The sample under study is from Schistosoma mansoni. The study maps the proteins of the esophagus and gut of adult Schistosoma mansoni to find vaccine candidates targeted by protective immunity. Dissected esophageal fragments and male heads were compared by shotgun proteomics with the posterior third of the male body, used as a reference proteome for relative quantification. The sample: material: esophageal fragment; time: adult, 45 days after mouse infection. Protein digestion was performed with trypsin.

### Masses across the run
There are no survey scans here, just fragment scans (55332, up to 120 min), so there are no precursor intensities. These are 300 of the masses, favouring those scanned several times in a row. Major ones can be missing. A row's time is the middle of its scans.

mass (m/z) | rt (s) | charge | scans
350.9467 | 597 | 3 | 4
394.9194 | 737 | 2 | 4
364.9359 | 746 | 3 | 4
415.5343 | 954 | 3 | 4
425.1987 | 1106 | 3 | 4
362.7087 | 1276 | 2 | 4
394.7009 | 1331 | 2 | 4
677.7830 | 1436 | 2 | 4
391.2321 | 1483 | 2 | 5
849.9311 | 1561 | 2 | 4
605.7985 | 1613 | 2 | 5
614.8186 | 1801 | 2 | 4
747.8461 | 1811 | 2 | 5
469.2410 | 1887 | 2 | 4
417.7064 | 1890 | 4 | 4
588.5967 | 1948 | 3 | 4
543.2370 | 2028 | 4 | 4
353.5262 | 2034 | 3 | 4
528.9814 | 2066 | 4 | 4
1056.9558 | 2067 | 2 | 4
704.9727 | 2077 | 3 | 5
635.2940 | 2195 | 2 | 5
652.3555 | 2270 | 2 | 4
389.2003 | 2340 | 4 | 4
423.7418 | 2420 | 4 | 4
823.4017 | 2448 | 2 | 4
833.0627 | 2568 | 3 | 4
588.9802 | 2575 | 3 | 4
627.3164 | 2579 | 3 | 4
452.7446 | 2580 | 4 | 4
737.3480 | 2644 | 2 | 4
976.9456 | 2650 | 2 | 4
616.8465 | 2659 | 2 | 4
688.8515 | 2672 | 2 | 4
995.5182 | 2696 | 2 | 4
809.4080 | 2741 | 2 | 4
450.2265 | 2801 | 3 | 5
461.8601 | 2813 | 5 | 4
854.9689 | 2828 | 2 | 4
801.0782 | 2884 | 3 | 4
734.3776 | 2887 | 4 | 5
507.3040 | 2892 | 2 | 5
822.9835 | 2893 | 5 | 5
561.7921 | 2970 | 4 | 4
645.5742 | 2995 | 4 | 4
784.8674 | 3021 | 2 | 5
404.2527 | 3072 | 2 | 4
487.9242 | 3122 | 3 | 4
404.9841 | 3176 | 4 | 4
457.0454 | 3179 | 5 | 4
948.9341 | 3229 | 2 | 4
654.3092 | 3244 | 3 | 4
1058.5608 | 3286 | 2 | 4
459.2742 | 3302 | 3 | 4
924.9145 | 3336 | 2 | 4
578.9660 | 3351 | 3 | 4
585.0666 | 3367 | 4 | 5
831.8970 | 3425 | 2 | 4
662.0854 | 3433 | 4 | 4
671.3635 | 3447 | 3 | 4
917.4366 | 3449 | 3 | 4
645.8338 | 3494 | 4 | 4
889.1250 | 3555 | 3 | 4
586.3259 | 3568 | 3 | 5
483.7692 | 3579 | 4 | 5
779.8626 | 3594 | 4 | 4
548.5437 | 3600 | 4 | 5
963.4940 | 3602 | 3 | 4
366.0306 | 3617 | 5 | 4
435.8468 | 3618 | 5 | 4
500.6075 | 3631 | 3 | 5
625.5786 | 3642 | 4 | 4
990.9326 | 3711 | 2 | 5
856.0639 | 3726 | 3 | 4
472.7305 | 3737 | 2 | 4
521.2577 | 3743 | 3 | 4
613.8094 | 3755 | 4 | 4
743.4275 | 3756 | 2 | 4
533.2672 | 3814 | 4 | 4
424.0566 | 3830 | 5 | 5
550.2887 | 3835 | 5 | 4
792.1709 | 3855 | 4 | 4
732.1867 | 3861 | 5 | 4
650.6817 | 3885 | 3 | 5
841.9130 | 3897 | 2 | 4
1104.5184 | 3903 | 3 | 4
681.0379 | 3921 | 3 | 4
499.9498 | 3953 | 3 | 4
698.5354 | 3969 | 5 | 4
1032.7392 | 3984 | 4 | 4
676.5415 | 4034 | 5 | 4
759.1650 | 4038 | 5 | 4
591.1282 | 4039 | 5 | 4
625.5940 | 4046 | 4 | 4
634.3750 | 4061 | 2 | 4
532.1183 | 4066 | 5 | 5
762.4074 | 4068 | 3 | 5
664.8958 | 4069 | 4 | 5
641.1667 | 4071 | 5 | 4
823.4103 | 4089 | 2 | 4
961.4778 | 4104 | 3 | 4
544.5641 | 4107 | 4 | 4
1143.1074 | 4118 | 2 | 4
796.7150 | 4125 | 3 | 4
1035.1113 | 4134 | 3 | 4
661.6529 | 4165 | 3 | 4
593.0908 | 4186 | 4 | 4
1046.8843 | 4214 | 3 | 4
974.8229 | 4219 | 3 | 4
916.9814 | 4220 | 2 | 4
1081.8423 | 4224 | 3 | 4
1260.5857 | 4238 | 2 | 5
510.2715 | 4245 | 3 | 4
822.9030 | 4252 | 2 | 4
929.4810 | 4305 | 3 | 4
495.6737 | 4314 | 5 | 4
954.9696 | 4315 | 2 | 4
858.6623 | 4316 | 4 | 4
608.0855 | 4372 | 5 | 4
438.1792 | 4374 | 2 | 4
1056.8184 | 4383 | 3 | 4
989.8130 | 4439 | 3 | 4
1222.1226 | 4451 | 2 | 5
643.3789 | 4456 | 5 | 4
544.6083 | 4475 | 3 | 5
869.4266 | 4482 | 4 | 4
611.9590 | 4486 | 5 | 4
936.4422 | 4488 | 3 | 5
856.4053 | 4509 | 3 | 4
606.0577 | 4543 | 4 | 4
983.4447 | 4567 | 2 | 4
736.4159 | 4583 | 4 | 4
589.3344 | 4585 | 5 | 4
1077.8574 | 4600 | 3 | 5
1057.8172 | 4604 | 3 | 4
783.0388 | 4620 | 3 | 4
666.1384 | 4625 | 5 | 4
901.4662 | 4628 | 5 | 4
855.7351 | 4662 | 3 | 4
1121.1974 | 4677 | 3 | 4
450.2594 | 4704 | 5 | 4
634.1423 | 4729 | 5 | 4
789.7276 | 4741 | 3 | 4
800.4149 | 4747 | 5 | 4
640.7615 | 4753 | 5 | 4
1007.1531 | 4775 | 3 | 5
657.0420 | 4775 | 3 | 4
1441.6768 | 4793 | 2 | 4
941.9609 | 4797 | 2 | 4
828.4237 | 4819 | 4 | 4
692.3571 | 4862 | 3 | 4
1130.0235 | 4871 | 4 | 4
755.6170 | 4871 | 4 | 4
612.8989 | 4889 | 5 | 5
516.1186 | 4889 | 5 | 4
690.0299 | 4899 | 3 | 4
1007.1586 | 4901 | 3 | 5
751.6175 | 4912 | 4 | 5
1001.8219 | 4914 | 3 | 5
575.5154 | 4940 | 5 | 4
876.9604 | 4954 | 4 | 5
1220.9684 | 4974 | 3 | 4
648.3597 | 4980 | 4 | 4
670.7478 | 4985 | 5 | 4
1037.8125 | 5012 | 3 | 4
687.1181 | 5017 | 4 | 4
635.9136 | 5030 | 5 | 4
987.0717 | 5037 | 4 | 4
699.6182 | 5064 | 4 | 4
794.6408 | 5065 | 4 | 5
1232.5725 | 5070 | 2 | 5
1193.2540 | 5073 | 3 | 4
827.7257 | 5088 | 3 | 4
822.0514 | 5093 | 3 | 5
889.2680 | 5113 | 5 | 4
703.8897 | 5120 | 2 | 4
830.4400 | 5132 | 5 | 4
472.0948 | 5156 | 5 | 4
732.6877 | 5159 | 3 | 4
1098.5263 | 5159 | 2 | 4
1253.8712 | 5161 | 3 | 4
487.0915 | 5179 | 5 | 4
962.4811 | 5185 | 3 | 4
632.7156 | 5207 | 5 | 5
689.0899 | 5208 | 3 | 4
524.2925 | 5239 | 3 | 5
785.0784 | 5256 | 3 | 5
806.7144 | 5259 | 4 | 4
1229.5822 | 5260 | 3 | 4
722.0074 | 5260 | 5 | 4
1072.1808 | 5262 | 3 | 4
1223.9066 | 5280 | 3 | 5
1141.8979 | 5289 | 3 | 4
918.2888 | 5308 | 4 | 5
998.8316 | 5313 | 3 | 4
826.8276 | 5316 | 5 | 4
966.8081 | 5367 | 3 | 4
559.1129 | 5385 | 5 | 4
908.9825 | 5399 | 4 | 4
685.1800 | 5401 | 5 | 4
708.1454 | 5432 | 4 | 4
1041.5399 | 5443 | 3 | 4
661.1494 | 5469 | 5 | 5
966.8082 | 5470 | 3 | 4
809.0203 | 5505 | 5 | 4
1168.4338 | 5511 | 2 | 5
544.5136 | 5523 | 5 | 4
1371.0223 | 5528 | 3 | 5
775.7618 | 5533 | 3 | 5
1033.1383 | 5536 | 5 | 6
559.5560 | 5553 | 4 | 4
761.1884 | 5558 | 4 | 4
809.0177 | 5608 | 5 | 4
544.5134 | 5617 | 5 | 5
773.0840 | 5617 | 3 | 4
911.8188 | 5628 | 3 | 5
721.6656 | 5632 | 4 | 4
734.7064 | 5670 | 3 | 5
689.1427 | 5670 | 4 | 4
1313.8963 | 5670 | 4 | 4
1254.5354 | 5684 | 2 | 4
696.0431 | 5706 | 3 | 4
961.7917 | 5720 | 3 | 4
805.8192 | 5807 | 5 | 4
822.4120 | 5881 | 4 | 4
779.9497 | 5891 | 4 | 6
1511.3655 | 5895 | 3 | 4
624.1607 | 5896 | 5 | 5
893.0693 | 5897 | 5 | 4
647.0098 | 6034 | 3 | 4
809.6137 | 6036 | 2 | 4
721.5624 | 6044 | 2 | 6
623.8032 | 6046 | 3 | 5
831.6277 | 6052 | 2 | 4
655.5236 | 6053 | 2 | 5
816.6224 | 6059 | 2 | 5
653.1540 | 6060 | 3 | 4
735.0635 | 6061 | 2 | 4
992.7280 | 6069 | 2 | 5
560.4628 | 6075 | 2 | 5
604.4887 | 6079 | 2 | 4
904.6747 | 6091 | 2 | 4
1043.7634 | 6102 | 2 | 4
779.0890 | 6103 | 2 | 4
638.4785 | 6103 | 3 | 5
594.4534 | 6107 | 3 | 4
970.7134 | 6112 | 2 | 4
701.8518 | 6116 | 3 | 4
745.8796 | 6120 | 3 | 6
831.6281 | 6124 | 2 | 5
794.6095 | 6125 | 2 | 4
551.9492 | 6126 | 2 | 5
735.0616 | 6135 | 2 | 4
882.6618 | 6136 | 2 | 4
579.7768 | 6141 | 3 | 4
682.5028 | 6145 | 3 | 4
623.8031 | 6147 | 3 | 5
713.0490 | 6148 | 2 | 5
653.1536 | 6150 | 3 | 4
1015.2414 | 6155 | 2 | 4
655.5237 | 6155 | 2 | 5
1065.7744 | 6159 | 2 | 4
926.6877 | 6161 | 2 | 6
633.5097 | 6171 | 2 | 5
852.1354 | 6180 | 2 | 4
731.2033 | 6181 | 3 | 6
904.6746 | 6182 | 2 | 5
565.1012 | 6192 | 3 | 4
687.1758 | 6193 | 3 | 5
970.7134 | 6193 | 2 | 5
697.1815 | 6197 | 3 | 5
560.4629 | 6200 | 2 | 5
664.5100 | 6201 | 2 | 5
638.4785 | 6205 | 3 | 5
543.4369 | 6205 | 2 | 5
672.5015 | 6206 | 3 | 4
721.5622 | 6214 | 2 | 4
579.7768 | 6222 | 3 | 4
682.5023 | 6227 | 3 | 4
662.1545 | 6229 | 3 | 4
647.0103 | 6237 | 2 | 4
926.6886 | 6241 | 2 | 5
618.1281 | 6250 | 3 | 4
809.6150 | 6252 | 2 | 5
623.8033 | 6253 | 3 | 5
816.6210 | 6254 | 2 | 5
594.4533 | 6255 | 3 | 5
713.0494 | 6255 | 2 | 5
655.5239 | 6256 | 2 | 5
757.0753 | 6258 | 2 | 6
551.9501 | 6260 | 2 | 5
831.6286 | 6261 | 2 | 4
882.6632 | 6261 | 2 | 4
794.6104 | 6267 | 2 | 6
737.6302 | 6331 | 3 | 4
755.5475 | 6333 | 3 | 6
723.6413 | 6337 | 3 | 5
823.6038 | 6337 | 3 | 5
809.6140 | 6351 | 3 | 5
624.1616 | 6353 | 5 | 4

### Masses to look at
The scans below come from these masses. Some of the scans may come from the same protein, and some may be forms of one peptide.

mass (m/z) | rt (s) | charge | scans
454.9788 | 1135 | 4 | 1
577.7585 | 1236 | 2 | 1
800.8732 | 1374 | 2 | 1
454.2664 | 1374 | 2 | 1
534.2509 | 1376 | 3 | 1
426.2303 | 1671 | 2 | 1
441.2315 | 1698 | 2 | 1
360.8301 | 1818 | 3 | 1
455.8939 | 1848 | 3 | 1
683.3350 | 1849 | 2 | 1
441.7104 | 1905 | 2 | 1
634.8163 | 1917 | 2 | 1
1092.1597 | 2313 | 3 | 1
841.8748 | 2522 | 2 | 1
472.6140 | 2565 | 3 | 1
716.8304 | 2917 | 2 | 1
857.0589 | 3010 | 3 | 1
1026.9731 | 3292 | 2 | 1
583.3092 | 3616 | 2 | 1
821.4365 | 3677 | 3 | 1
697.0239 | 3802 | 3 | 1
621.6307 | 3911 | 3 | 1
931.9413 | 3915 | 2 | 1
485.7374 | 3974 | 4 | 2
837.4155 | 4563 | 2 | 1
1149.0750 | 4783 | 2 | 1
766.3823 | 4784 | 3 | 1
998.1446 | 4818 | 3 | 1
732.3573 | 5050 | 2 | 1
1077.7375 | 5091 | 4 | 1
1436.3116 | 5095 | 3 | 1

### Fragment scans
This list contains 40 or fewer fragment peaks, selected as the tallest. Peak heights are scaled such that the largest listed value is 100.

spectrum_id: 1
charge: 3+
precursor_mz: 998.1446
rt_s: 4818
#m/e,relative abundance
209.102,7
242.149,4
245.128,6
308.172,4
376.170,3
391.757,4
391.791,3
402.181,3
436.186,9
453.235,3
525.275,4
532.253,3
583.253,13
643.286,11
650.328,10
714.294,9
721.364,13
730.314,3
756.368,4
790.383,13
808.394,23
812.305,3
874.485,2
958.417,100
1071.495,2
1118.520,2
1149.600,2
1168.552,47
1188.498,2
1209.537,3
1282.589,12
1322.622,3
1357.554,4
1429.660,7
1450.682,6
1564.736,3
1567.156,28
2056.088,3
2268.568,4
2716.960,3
Matched peaks: y3 436.186, y4 583.253, y5 714.294, y7 958.417, y8 1071.495, y9 1168.552, y10 1282.589, y11 1429.660, b2 209.102, b3 308.172, b6 650.328, b7 721.364, b8 808.394, b9++ 453.235, b12 1209.537, b13 1322.622, b14 1450.682, b8-H2O 790.383, int(LQ) 242.149, int(PF) 245.128, int(PFM) 376.170, int(C[Carbamidomethyl]LQ) 402.181, int(PGSC[Carbamidomethyl]LQ) 643.286, int(PFMFC[Carbamidomethyl]E) 812.305
Rank 1: AHVNDLASPGSC[Carbamidomethyl]LQLFNPIPFMFC[Carbamidomethyl]EK [very strong, 99%]

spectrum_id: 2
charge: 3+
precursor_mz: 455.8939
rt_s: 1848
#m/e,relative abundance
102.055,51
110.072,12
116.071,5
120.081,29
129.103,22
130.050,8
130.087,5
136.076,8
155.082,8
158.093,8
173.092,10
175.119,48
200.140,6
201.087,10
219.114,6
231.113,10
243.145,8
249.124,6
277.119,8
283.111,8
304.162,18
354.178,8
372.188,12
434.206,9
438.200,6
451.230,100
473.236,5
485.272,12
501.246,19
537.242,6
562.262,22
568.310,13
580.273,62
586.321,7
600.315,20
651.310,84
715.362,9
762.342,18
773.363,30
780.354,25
Matched peaks: y1 175.119, y2 304.162, y3 451.230, y4 580.273, y5 651.310, y6 780.354, y9++ 562.262, b2 243.145, b3 372.188, b4 485.272, b5 586.321, b6 715.362, y1-NH3 158.093, y3-NH3 434.206, y6-H2O 762.342, b3-H2O 354.178, b5-H2O 568.310, int(EA-CO) 173.092, int(EA) 201.087, int(EF-CO) 249.124, int(EF) 277.119, imm(E) 102.055, imm(F) 120.081
Rank 1: NKELTEAEFER [very strong, 99%]

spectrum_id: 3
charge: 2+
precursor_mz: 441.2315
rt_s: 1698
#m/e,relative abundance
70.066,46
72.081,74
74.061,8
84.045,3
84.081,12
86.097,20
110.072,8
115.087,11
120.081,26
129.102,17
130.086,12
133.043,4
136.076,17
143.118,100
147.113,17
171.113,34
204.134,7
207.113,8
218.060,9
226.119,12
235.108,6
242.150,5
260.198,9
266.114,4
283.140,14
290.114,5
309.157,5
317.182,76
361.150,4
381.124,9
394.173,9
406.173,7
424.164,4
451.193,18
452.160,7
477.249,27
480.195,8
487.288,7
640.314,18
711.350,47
Matched peaks: y1 147.113, y2 260.198, y4 477.249, y5 640.314, y6 711.350, b2 171.113, b3 242.150, y1-H2O 129.102, y1-NH3 130.086, a2 143.118, int(AY-CO) 207.113, int(GC[Carbamidomethyl]) 218.060, int(AY) 235.108, int(YGC[Carbamidomethyl]) 381.124, int(AYGC[Carbamidomethyl]) 452.160, imm(V) 72.081, imm(K-NH3) 84.081, imm(L/I) 86.097, imm(C(cam)) 133.043, imm(Y) 136.076
Rank 1: AVAYGC[Carbamidomethyl]IK [very strong, 99%]

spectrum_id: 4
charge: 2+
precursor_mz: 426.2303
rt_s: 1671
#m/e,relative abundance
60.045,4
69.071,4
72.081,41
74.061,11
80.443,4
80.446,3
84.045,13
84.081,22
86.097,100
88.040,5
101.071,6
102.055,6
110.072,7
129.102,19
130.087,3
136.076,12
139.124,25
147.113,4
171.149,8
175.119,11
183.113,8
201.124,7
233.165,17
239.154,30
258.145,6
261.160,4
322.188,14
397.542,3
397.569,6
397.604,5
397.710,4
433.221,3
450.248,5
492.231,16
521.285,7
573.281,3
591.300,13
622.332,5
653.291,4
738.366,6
Matched peaks: y1 147.113, y4 492.231, y5 591.300, y6 738.366, b2 261.160, y1-H2O 129.102, y1-NH3 130.087, y2-H2O 258.145, a2 233.165, imm(S) 60.045, imm(V) 72.081, imm(E-H2O) 84.045, imm(K-NH3) 84.081, imm(L/I) 86.097, imm(E) 102.055
Rank 1: IFVSEEK [very strong, 98%]

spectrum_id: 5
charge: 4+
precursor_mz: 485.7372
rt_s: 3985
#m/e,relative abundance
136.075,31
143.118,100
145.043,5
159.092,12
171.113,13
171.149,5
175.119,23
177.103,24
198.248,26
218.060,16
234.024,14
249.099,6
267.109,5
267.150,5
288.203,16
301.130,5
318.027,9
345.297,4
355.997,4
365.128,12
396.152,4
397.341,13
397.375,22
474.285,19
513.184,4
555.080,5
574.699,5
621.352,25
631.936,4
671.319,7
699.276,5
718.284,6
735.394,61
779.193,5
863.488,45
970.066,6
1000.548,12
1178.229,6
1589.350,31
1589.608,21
Matched peaks: y1 175.119, y2 288.203, y3 474.285, y4 621.352, y5 735.394, y6 863.488, y7 1000.548, b2 171.113, a2 143.118, int(C[Carbamidomethyl]G) 218.060, int(EH-H2O) 249.099, int(EH) 267.109, int(C[Carbamidomethyl]GF) 365.128, int(EEH) 396.152, imm(W) 159.092
Rank 1: GLC[Carbamidomethyl]GFFEEHKNFWLR [very strong, 99%]

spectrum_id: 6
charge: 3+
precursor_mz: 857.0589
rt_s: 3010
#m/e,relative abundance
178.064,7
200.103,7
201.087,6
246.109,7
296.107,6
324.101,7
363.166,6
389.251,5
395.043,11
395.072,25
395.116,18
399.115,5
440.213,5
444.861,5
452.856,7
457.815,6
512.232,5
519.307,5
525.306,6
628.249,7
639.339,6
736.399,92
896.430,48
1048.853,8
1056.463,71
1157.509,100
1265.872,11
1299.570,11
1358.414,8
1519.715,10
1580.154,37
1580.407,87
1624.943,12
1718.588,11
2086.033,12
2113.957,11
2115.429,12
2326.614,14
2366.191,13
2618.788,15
Matched peaks: y3 389.251, y6 736.399, y7 896.430, y8 1056.463, y9 1157.509, b3 246.109, b11 1299.570, int(YC[Carbamidomethyl]-CO) 296.107, int(YC[Carbamidomethyl]) 324.101, int(PLND) 440.213
Rank 1: SGTYC[Carbamidomethyl]YKPLNDITC[Carbamidomethyl]C[Carbamidomethyl]PSYTIR [strong, 90%]

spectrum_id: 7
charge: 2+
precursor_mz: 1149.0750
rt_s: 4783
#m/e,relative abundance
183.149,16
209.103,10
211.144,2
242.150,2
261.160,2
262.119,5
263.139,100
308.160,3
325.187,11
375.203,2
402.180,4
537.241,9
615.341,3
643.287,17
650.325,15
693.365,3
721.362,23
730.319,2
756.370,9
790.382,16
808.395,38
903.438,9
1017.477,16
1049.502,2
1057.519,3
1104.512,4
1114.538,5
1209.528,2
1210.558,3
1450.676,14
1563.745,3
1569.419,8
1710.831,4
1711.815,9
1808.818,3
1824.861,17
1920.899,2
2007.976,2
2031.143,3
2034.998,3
Compared with scan 1, this peptide measures about 695.28 Da lighter. The peaks in common include scan 1's b2, b6, b7, b8, b12 and b14. Shifted by that mass: that scan's y7 to 263.139 (y2 here).
Matched peaks: y2 263.139, b2 209.103, b5 537.241, b6 650.325, b7 721.362, b8 808.395, b11 1049.502, b12 1209.528, b14 1450.676, b15 1563.745, b16 1710.831, b17 1824.861, b19 2034.998, b8-H2O 790.382, b20-H2O++ 1057.519, a7 693.365, int(PI-CO) 183.149, int(PI) 211.144, int(LQ) 242.150, int(LF) 261.160, int(FN) 262.119, int(NPI) 325.187, int(LFN) 375.203, int(C[Carbamidomethyl]LQ) 402.180, int(PGSC[Carbamidomethyl]LQ) 643.287
Rank 1: AHVNDLASPGSC[Carbamidomethyl]LQLFNPIPF [very strong, 99%]

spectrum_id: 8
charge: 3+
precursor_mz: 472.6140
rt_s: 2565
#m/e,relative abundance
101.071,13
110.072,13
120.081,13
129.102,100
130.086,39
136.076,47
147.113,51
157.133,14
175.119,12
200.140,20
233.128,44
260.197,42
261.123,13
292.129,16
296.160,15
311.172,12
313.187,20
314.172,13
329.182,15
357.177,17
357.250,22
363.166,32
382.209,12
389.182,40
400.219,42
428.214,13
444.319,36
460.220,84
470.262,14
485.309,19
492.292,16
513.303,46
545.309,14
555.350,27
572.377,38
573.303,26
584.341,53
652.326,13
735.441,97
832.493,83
Matched peaks: y1 147.113, y2 260.197, y4 444.319, y5 572.377, y6 735.441, y7 832.493, b2 200.140, b3 329.182, b4 400.219, b5 513.303, b6 584.341, y1-H2O 129.102, y1-NH3 130.086, y5-NH3 555.350, b3-H2O 311.172, b4-H2O 382.209, a5 485.309, int(PY-CO) 233.128, int(PY) 261.123, int(YQ) 292.129, int(EAI-H2O) 296.160, int(QAI) 313.187, int(EAI) 314.172, int(YQA) 363.166, int(PYQ) 389.182, int(APYQ) 460.220, int(PYQAI) 573.303, imm(Q) 101.071, imm(Y) 136.076
Rank 1: AKEAIAPYQAILK [very strong, 99%]

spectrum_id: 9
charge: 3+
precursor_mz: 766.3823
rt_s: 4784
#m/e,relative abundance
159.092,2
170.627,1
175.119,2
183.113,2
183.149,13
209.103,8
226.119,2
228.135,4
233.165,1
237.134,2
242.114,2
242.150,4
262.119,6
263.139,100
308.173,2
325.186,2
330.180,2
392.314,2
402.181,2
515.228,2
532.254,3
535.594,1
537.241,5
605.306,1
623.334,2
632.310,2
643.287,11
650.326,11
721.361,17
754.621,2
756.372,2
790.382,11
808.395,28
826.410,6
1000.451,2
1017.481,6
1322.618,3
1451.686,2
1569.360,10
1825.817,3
The same neutral mass as scan 7, in a different charge state and at about the same time. Shared peaks include scan 7's b2, b5, b6, b7, b8 and y2.
Matched peaks: y2 263.139, b2 209.103, b3 308.173, b5 537.241, b6 650.326, b7 721.361, b8 808.395, b13 1322.618, b6-H2O 632.310, b8-H2O 790.382, int(HV) 237.134, int(SPG) 242.114, int(LQ) 242.150, int(FN) 262.119, int(NPI) 325.186, int(C[Carbamidomethyl]LQ) 402.181, int(PGSC[Carbamidomethyl]L) 515.228, int(PGSC[Carbamidomethyl]LQ) 643.287
Rank 1: AHVNDLASPGSC[Carbamidomethyl]LQLFNPIPF [strong, 90%]

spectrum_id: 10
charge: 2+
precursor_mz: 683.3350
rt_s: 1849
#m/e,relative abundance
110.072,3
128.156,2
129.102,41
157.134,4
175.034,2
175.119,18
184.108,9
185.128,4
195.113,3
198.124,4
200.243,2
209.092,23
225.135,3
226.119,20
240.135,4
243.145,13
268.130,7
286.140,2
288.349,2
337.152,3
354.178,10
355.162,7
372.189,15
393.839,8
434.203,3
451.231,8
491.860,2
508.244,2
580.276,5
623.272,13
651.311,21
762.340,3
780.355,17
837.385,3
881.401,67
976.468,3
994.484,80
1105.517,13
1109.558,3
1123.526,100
Same neutral mass as scan 2, in a different charge state and at about the same time. The peaks in common include that scan's b2, b3, y1, y3, y4, y5 and y6.
Matched peaks: y1 175.119, y3 451.231, y4 580.276, y5 651.311, y6 780.355, y7 881.401, y8 994.484, y9 1123.526, b2 243.145, b3 372.189, y3-NH3 434.203, y6-H2O 762.340, y8-H2O 976.468, y9-H2O 1105.517, b2-H2O 225.135, b2-NH3 226.119, b3-H2O 354.178, b3-NH3 355.162
Rank 1: NKELTEAEFER [very strong, 99%]

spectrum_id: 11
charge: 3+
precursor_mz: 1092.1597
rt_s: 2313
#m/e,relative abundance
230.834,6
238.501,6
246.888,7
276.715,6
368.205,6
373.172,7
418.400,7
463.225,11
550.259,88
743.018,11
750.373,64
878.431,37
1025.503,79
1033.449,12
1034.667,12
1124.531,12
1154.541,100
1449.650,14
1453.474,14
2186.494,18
Matched peaks: y4 463.225, y5 550.259, y7 750.373, y8 878.431, y9 1025.503, y10 1154.541, b11 1124.531, int(PSTS) 373.172
Rank 1: NAPSTSHTLNTPNNNDDNNVEFQSISSSNR [strong, 90%]

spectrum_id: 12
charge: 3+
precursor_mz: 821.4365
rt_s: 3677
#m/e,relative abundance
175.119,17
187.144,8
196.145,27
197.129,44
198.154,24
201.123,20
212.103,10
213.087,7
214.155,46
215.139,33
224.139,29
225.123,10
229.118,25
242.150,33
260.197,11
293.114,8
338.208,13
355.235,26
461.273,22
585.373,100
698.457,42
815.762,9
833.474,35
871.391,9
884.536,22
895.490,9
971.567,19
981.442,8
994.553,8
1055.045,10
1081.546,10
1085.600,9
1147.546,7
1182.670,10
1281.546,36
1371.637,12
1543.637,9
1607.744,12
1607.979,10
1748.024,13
Matched peaks: y2 260.197, y4 461.273, y6++ 338.208, y8 833.474, b2 242.150, b3 355.235, b2-H2O 224.139, b2-NH3 225.123, a2 214.155, parent-NH3+++ 815.762
Rank 1: QLLYEQDNRLDQLGTTISNLK [strong, 90%]

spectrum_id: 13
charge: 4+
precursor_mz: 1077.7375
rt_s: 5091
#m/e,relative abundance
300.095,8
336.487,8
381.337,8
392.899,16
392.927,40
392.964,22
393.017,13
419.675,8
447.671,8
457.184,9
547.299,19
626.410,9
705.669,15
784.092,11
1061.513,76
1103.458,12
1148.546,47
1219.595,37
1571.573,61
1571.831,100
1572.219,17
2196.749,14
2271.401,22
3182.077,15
Matched peaks: y4 547.299, y9 1061.513, y10 1148.546, y11 1219.595, b9 1103.458
Rank 1: C[Carbamidomethyl]PDGWSTLWPGSSFFMNTGYGAQGGGQQLASPGSC[Carbamidomethyl]LPQFR with an M+1 precursor [weak, 55%] / something else [weak, 45%]

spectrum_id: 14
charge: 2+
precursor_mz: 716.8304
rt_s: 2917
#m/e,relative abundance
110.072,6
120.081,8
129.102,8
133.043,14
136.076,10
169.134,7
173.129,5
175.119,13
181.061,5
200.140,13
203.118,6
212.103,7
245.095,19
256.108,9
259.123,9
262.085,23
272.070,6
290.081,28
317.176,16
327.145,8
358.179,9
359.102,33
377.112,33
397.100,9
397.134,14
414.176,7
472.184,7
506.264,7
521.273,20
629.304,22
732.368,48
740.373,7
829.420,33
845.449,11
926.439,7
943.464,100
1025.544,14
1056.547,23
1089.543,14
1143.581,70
Matched peaks: y1 175.119, y5 629.304, y7 829.420, y8 943.464, y9 1056.547, y10 1143.581, b2 290.081, b3 377.112, y8-NH3 926.439, b2-H2O 272.070, b3-H2O 359.102, b4-H2O 472.184, a1 133.043, a2 262.085, imm(F) 120.081, imm(Y) 136.076
Rank 1: C[Carbamidomethyl]ESINISGSFYR [very strong, 99%]
Apparently also in the isolation window: WSAPM[Oxidation]IPNPNYK [z=2] - y4 521.273, y6 732.368, y7 845.449, y9 1089.543

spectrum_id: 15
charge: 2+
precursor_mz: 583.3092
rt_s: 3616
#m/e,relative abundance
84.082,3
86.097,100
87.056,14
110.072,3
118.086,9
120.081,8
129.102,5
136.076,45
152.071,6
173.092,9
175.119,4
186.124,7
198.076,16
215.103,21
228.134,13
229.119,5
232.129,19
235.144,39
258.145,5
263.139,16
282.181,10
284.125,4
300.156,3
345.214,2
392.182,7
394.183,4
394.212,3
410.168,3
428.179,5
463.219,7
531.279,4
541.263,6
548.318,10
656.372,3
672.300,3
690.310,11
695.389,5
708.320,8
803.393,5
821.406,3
Matched peaks: y1 118.086, y2 232.129, y3 345.214, b2 263.139, b3 392.182, b4 463.219, b7 708.320, b8 821.406, y2-NH3 215.103, b7-H2O 690.310, b8-H2O 803.393, a2 235.144, int(AT) 173.092, int(LN) 228.134, int(VE) 229.119, int(SGI) 258.145, int(VEA) 300.156, imm(L/I) 86.097, imm(N) 87.056, imm(Y) 136.076
Rank 1: YVEATSGILNV [very strong, 99%]

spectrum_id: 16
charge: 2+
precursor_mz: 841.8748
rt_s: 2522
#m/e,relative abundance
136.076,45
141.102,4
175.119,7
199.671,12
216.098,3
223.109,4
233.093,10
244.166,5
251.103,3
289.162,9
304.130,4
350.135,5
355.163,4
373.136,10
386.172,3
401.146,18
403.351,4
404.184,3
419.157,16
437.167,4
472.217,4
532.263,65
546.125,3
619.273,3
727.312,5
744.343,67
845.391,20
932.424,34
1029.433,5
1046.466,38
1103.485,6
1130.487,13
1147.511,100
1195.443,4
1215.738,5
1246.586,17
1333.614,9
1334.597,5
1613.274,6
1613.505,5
Matched peaks: y1 175.119, y2 289.162, y4 532.263, y6 744.343, y7 845.391, y8 932.424, y9 1046.466, y10 1147.511, y11 1246.586, y12 1333.614, b3 350.135, b4 437.167, y6-NH3 727.312, y9-NH3 1029.433, y10-NH3 1130.487, b4-H2O 419.157, b6-H2O 619.273, int(TN) 216.098, int(YS-CO) 223.109, int(YS-H2O) 233.093, int(YS) 251.103, imm(Y) 136.076
Rank 1: EGYSVTNSTPDGWNR [very strong, 99%]

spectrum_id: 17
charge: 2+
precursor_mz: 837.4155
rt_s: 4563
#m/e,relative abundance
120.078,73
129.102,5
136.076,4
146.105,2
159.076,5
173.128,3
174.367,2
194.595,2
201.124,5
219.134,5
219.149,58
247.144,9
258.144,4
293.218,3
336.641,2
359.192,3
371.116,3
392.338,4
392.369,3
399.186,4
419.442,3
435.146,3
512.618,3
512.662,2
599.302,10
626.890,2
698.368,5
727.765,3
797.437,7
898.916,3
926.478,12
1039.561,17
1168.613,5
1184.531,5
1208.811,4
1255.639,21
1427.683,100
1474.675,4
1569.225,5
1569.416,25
Matched peaks: none made
Rank 1: no reliable match

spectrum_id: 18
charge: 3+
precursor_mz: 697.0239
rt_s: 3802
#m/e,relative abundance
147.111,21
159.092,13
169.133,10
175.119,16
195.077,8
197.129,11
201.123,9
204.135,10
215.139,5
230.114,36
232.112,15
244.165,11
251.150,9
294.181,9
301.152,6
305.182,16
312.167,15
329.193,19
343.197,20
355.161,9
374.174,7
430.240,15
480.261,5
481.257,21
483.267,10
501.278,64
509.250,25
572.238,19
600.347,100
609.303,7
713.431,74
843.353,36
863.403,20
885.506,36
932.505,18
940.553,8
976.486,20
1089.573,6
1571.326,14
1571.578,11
Matched peaks: y1 175.119, y3 329.193, y4 430.240, y5 501.278, y6 600.347, y7 713.431, y9 940.553, b2 230.114, b3 343.197, y3-NH3 312.167, y5-H2O 483.267, int(LS) 201.123, int(LME) 374.174
Rank 1: TQLMELSEGC[Carbamidomethyl]NLLVATPGR [strong, 90%]

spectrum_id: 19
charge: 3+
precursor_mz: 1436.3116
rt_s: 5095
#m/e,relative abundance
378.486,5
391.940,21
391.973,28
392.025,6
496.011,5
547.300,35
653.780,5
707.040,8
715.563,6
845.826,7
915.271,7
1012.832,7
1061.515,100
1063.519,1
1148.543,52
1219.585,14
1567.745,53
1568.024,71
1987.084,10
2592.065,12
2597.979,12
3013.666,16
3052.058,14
Matched peaks: y4 547.300, y9 1061.515, y10 1148.543, y11 1219.585
Rank 1: C[Carbamidomethyl]PDGWSTLWPGSSFFMNTGYGAQGGGQQLASPGSC[Carbamidomethyl]LPQFR [weak, 60%] / something else [weak, 40%]

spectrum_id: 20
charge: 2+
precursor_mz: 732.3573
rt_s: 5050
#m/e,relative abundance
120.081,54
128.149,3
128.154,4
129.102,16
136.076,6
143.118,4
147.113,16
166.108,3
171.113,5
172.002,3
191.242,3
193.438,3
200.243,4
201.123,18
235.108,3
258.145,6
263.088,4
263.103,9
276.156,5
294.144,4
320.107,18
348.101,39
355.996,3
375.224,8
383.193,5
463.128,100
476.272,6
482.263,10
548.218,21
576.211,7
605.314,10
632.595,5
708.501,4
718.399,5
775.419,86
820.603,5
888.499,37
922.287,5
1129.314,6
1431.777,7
Matched peaks: y1 147.113, y2 276.156, y3 375.224, y4 476.272, y5 605.314, y6 718.399, y7 775.419, y8 888.499, b3 348.101, b4 463.128, b5 576.211, y1-H2O 129.102, y2-H2O 258.145, a3 320.107, a5 548.218, int(LG-CO) 143.118, int(LG) 171.113, int(TV) 201.123, int(FD-CO) 235.108, int(FD) 263.103, imm(F) 120.081
Rank 1: C[Pyro-carbamidomethyl]GFDILGIETVEK [moderate, 70%] / something else [very weak, 30%]

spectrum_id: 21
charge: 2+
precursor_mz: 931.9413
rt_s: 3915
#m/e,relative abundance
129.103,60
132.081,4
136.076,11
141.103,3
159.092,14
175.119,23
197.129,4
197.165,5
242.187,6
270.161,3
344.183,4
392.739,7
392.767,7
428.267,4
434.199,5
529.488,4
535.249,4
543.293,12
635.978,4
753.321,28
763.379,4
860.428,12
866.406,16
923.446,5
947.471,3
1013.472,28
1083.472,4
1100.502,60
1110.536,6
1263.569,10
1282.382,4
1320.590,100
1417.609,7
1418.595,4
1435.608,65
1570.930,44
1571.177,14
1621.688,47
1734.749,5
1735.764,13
Matched peaks: y1 175.119, y4 434.199, y5 535.249, y7 753.321, y8 866.406, y9 1013.472, y10 1100.502, y11 1263.569, y12 1320.590, y13 1435.608, y14 1621.688, b2 242.187, b3 428.267, b4 543.293, b6 763.379, y10-NH3 1083.472, y13-H2O 1417.609, y13-NH3 1418.595, imm(Y) 136.076, imm(W) 159.092
Rank 1: KLWDGYSFLSMTGSDR [very strong, 99%]

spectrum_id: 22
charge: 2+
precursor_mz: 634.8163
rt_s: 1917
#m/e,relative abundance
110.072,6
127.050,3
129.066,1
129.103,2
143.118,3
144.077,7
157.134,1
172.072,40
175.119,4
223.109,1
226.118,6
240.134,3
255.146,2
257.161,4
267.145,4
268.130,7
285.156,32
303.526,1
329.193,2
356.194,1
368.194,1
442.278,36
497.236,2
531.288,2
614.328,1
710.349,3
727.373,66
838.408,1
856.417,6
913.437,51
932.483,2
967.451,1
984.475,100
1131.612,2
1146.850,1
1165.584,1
Matched peaks: y1 175.119, y3 329.193, y4 442.278, y6 614.328, y7 727.373, y8 856.417, y9 913.437, y10 984.475, b2 172.072, b3 285.156, b4 356.194, y2-NH3 255.146, y7-NH3 710.349, y8-H2O 838.408, y10-NH3 967.451, b3-H2O 267.145, b3-NH3 268.130, a2 144.077, a3 257.161, int(AG) 129.066
Rank 1: NGIAGEP[Oxidation]GDLGPR [strong, 90%]

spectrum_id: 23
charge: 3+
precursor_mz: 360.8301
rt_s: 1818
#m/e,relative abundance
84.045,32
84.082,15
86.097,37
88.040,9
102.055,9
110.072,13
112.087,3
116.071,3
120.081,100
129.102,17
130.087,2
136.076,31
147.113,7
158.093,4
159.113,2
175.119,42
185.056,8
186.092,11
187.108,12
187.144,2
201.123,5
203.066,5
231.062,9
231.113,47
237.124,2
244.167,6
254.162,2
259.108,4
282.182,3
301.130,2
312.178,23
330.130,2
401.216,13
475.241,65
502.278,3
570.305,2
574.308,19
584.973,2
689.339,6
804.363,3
Matched peaks: y1 175.119, y2 312.178, y3 475.241, y4 574.308, y5 689.339, y6 804.363, y1-NH3 158.093, b2-H2O 259.108, a1 102.055, int(DD-CO) 203.066, int(DD) 231.062, int(YH) 301.130, int(DDV) 330.130, imm(E-H2O) 84.045, imm(D) 88.040, imm(H) 110.072, imm(R-NH3) 112.087, imm(F) 120.081, imm(Y) 136.076
Rank 1: EFDDVYHR [very strong, 99%]

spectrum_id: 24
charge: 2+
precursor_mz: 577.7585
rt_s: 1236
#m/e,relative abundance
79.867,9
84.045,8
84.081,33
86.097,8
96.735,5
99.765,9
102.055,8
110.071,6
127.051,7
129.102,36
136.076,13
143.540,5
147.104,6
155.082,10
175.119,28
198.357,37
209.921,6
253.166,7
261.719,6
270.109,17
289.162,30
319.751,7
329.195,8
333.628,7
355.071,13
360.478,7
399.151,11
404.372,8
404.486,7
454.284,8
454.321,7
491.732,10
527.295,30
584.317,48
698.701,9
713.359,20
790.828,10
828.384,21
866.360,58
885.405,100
Matched peaks: y1 175.119, y3 329.195, y5 527.295, y6 584.317, y7 713.359, y8 828.384, y9 885.405, y10++ 491.732, b3 270.109, int(PG) 155.082, int(PGDE) 399.151, imm(E-H2O) 84.045, imm(E) 102.055
Rank 1: GDPGDEGPTGPR [very strong, 99%]

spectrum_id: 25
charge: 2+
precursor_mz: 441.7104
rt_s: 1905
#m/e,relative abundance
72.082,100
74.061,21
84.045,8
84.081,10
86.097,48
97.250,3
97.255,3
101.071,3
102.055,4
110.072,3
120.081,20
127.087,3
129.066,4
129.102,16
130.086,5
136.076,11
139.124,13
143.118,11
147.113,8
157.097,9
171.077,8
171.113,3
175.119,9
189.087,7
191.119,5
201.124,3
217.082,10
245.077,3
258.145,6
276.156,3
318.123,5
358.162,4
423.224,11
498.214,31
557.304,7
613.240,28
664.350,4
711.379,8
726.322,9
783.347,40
Matched peaks: y1 175.119, y3 498.214, y4 613.240, y5 726.322, y6 783.347, b2 157.097, y2-NH3 318.123, a2 129.102, int(GL-CO) 143.118, int(GL) 171.113, imm(V) 72.082, imm(L/I) 86.097, imm(Y) 136.076
Rank 1: VGLDYC[Carbamidomethyl]R [very strong, 99%]

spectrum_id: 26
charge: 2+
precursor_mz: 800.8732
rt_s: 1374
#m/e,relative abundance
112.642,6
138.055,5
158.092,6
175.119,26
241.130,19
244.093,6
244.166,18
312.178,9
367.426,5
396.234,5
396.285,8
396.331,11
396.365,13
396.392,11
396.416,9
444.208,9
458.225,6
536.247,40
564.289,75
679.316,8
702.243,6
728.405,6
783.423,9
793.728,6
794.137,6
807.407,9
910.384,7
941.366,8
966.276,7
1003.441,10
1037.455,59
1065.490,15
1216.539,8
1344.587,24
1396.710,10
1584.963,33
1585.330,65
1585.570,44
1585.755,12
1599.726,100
Matched peaks: y1 175.119, y4 564.289, y5 679.316, y6 807.407, y8 1065.490, b4 536.247, b8 1037.455, y1-NH3 158.092, b2-NH3 241.130
Rank 1: TRYDEEKDFNQR [strong, 90%]

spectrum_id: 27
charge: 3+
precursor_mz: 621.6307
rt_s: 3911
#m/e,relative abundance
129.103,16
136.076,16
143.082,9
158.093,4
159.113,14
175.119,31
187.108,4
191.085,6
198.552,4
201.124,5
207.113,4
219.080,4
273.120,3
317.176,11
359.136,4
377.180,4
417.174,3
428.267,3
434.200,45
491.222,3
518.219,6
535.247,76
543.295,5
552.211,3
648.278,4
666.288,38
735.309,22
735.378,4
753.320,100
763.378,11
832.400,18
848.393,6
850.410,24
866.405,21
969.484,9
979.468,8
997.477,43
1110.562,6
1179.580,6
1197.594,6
The same neutral mass as scan 21, in a different charge state and at about the same time. The peaks in common include scan 21's b3, b4, b6, y1, y4, y5, y7 and y8.
Matched peaks: y1 175.119, y3 377.180, y4 434.200, y5 535.247, y6 666.288, y7 753.320, y8 866.405, b3 428.267, b4 543.295, b6 763.378, b7 850.410, b8 997.477, b9 1110.562, b10 1197.594, y1-NH3 158.093, y2-NH3 273.120, y4-NH3 417.174, y5-NH3 518.219, y6-H2O 648.278, y7-H2O 735.309, y8-H2O 848.393, b7-H2O 832.400, b8-H2O 979.468, b10-H2O 1179.580, a6 735.378, a8 969.484, int(SM-CO) 191.085, int(LS) 201.124, int(SM) 219.080, int(WDG) 359.136, imm(Y) 136.076
Rank 1: KLWDGYSFLSMTGSDR [very strong, 99%]

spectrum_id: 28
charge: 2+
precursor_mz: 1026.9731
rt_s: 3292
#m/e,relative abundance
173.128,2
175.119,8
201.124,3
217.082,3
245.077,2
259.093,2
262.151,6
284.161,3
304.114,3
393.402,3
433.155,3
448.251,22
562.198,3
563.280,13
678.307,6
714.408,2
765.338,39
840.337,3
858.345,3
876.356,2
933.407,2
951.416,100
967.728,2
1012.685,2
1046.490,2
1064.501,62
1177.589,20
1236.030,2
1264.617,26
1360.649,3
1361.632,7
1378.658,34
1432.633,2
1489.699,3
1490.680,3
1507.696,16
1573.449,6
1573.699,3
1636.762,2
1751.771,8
Matched peaks: y1 175.119, y2 262.151, y4 448.251, y5 563.280, y6 678.307, y7 765.338, y8 951.416, y9 1064.501, y10 1177.589, y11 1264.617, y12 1378.658, y13 1507.696, y15 1751.771, b2 201.124, b8 876.356, y8-H2O 933.407, y9-H2O 1046.490, y12-H2O 1360.649, y12-NH3 1361.632, y13-H2O 1489.699, b3-H2O 284.161, b8-H2O 858.345, a2 173.128, int(TD) 217.082, int(DE) 245.077, int(EE) 259.093, int(STD) 304.114, int(STDE) 433.155
Rank 1: ISTDEENSLIWSDDSVSR [very strong, 99%]

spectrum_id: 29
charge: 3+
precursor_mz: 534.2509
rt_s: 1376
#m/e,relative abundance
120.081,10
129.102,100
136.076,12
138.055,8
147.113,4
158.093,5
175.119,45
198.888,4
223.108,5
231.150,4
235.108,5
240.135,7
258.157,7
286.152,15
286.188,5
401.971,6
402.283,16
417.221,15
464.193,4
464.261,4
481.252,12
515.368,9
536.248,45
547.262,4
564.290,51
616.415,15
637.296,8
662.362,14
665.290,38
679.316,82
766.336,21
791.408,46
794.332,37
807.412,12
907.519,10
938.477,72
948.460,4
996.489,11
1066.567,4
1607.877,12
The same neutral mass as scan 26, at another charge and at about the same time. Recurring here: scan 26's b4, y1, y4, y5 and y6.
Matched peaks: y1 175.119, y3 417.221, y4 564.290, y5 679.316, y6 807.412, b2 258.157, b4 536.248, b5 665.290, b6 794.332, y1-NH3 158.093, y2-NH3 286.152, y4-NH3 547.262, a5 637.296, a6 766.336, imm(F) 120.081, imm(Y) 136.076
Rank 1: TRYDEEKDFNQR [very strong, 99%]

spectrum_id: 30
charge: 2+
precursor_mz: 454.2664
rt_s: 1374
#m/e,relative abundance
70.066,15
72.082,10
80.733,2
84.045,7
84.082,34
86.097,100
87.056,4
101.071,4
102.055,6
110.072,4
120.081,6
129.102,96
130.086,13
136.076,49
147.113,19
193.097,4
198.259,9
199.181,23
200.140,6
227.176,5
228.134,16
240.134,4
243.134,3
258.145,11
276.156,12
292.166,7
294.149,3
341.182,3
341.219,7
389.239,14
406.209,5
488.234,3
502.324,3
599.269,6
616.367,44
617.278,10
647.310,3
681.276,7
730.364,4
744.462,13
Matched peaks: y1 147.113, y2 276.156, y3 389.239, y4 502.324, y5 616.367, y6 744.462, b2 292.166, b3 406.209, y1-H2O 129.102, y1-NH3 130.086, y2-H2O 258.145, int(II-CO) 199.181, int(NI-CO) 200.140, int(II) 227.176, int(NI) 228.134, int(IE) 243.134, int(NII) 341.219, imm(E-H2O) 84.045, imm(K-NH3) 84.082, imm(L/I) 86.097, imm(N) 87.056, imm(E) 102.055, imm(Y) 136.076
Rank 1: YKNIIEK [very strong, 99%]

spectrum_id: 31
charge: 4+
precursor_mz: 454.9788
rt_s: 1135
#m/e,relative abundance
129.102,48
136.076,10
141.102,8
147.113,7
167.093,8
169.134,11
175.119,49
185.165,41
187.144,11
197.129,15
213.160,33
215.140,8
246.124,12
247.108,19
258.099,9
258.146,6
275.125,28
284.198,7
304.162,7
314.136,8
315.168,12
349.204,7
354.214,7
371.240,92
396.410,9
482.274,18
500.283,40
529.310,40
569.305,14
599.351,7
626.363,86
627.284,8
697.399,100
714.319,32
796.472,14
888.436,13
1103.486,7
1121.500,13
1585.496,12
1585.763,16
Matched peaks: y1 175.119, y3 371.240, y4 500.283, y5 599.351, b2 275.125, b10 1121.500, y3-NH3 354.214, y4-H2O 482.274, b10-H2O 1103.486
Rank 1: HHTQSGTKDEPVEPVR [strong, 90%]
Apparently also in the isolation window: IVAPPERK [z=2] - y1 147.113, b2 213.160, b3 284.198, y4 529.310, y5 626.363, y6 697.399, y7 796.472

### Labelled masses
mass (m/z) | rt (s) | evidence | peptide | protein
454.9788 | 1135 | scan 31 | HHTQSGTKDEPVEPVR | BRO1 domain-containing protein (G4V6A5)
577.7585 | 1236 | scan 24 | GDPGDEGPTGPR | Putative collagen alpha-1(V) chain (G4V8A8)
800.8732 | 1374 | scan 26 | TRYDEEKDFNQR | arginine--tRNA ligase (A0A3Q0KM63)
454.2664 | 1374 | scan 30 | YKNIIEK | Large ribosomal subunit protein uL13 (G4VQW2)
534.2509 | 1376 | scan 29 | TRYDEEKDFNQR | arginine--tRNA ligase (A0A3Q0KM63)
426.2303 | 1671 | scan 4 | IFVSEEK | Arginyl-tRNA--protein transferase 1 (A0A3Q0KL67)
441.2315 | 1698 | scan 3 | AVAYGC[Carbamidomethyl]IK | arginine--tRNA ligase (A0A3Q0KM63)
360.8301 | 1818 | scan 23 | EFDDVYHR | arginine--tRNA ligase (A0A3Q0KM63)
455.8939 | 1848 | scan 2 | NKELTEAEFER | arginine--tRNA ligase (A0A3Q0KM63)
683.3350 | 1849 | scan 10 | NKELTEAEFER | arginine--tRNA ligase (A0A3Q0KM63)
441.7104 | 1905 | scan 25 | VGLDYC[Carbamidomethyl]R | RNA helicase (G4LVC7)
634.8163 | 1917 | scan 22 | NGIAGEP[Oxidation]GDLGPR | Putative collagen alpha-1(V) chain (G4V8A8)
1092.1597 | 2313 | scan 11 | NAPSTSHTLNTPNNNDDNNVEFQSISSSNR | Arginyl-tRNA--protein transferase 1 (A0A3Q0KL67)
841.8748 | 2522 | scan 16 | EGYSVTNSTPDGWNR | Putative centaurin alpha (A0A3Q0KKI3)
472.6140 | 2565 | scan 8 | AKEAIAPYQAILK | Large ribosomal subunit protein uL13 (G4VQW2)
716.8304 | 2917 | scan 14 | C[Carbamidomethyl]ESINISGSFYR | Large ribosomal subunit protein uL13 (G4VQW2)
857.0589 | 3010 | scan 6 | SGTYC[Carbamidomethyl]YKPLNDITC[Carbamidomethyl]C[Carbamidomethyl]PSYTIR | Arginyl-tRNA--protein transferase 1 (A0A3Q0KL67)
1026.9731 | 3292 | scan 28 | ISTDEENSLIWSDDSVSR | Putative centaurin alpha (A0A3Q0KKI3)
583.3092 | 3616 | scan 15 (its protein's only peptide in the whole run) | YVEATSGILNV | Putative placenta-specificprotein 8 protein (C15 protein) (Onzin) (G4VTB5) (rests on one peptide)
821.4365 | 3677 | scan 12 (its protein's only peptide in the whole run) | QLLYEQDNRLDQLGTTISNLK | Putative syntaxin (G4VJV9) (rests on one peptide)
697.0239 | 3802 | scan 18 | TQLMELSEGC[Carbamidomethyl]NLLVATPGR | RNA helicase (G4LVC7)
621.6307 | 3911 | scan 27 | KLWDGYSFLSMTGSDR | Putative collagen alpha-1(V) chain (G4V8A8)
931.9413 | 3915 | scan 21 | KLWDGYSFLSMTGSDR | Putative collagen alpha-1(V) chain (G4V8A8)
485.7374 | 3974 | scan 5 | GLC[Carbamidomethyl]GFFEEHKNFWLR | Putative collagen alpha-1(V) chain (G4V8A8)
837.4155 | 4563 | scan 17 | unlabelled | -
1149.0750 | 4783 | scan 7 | AHVNDLASPGSC[Carbamidomethyl]LQLFNPIPF | Putative collagen alpha-1(V) chain (G4V8A8)
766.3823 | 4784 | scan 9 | AHVNDLASPGSC[Carbamidomethyl]LQLFNPIPF | Putative collagen alpha-1(V) chain (G4V8A8)
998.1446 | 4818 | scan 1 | AHVNDLASPGSC[Carbamidomethyl]LQLFNPIPFMFC[Carbamidomethyl]EK | Putative collagen alpha-1(V) chain (G4V8A8)
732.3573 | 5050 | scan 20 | C[Pyro-carbamidomethyl]GFDILGIETVEK (uncertain) | arginine--tRNA ligase (A0A3Q0KM63), if the peptide is right
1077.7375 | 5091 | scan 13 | C[Carbamidomethyl]PDGWSTLWPGSSFFMNTGYGAQGGGQQLASPGSC[Carbamidomethyl]LPQFR with an M+1 precursor (uncertain) | Putative collagen alpha-1(V) chain (G4V8A8), if the peptide is right
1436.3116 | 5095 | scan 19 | C[Carbamidomethyl]PDGWSTLWPGSSFFMNTGYGAQGGGQQLASPGSC[Carbamidomethyl]LPQFR (uncertain) | Putative collagen alpha-1(V) chain (G4V8A8), if the peptide is right

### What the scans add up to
- Scans 1, 5, 7, 9, 21, 22, 24 and 27: 6 peptides of Putative collagen alpha-1(V) chain (G4V8A8). These scans cover residues 283-294, 1143-1155, 1566-1607 and 1719-1733 of its 1780 residues. Scans 13 and 19 may belong here too.
- Scans 2, 3, 10, 23, 26 and 29: 4 peptides of arginine--tRNA ligase (A0A3Q0KM63). These scans cover residues 80-91, 120-127, 286-296 and 300-307 of its 462 residues. Scan 20 may belong here too.
- Scans 4, 6 and 11: 3 peptides of Arginyl-tRNA--protein transferase 1 (A0A3Q0KL67). These scans cover residues 58-78, 128-134 and 177-206 of its 597 residues.
- Scans 8, 14 and 30: 3 peptides of Large ribosomal subunit protein uL13 (G4VQW2). These scans cover residues 39-50, 150-156 and 186-198 of its 203 residues.
- Scans 16 and 28: 2 peptides of Putative centaurin alpha (A0A3Q0KKI3). These scans cover residues 60-77 and 322-336 of its 401 residues.
- Scans 18 and 25: 2 peptides of RNA helicase (G4LVC7). These scans cover residues 298-316 and 326-332 of its 637 residues.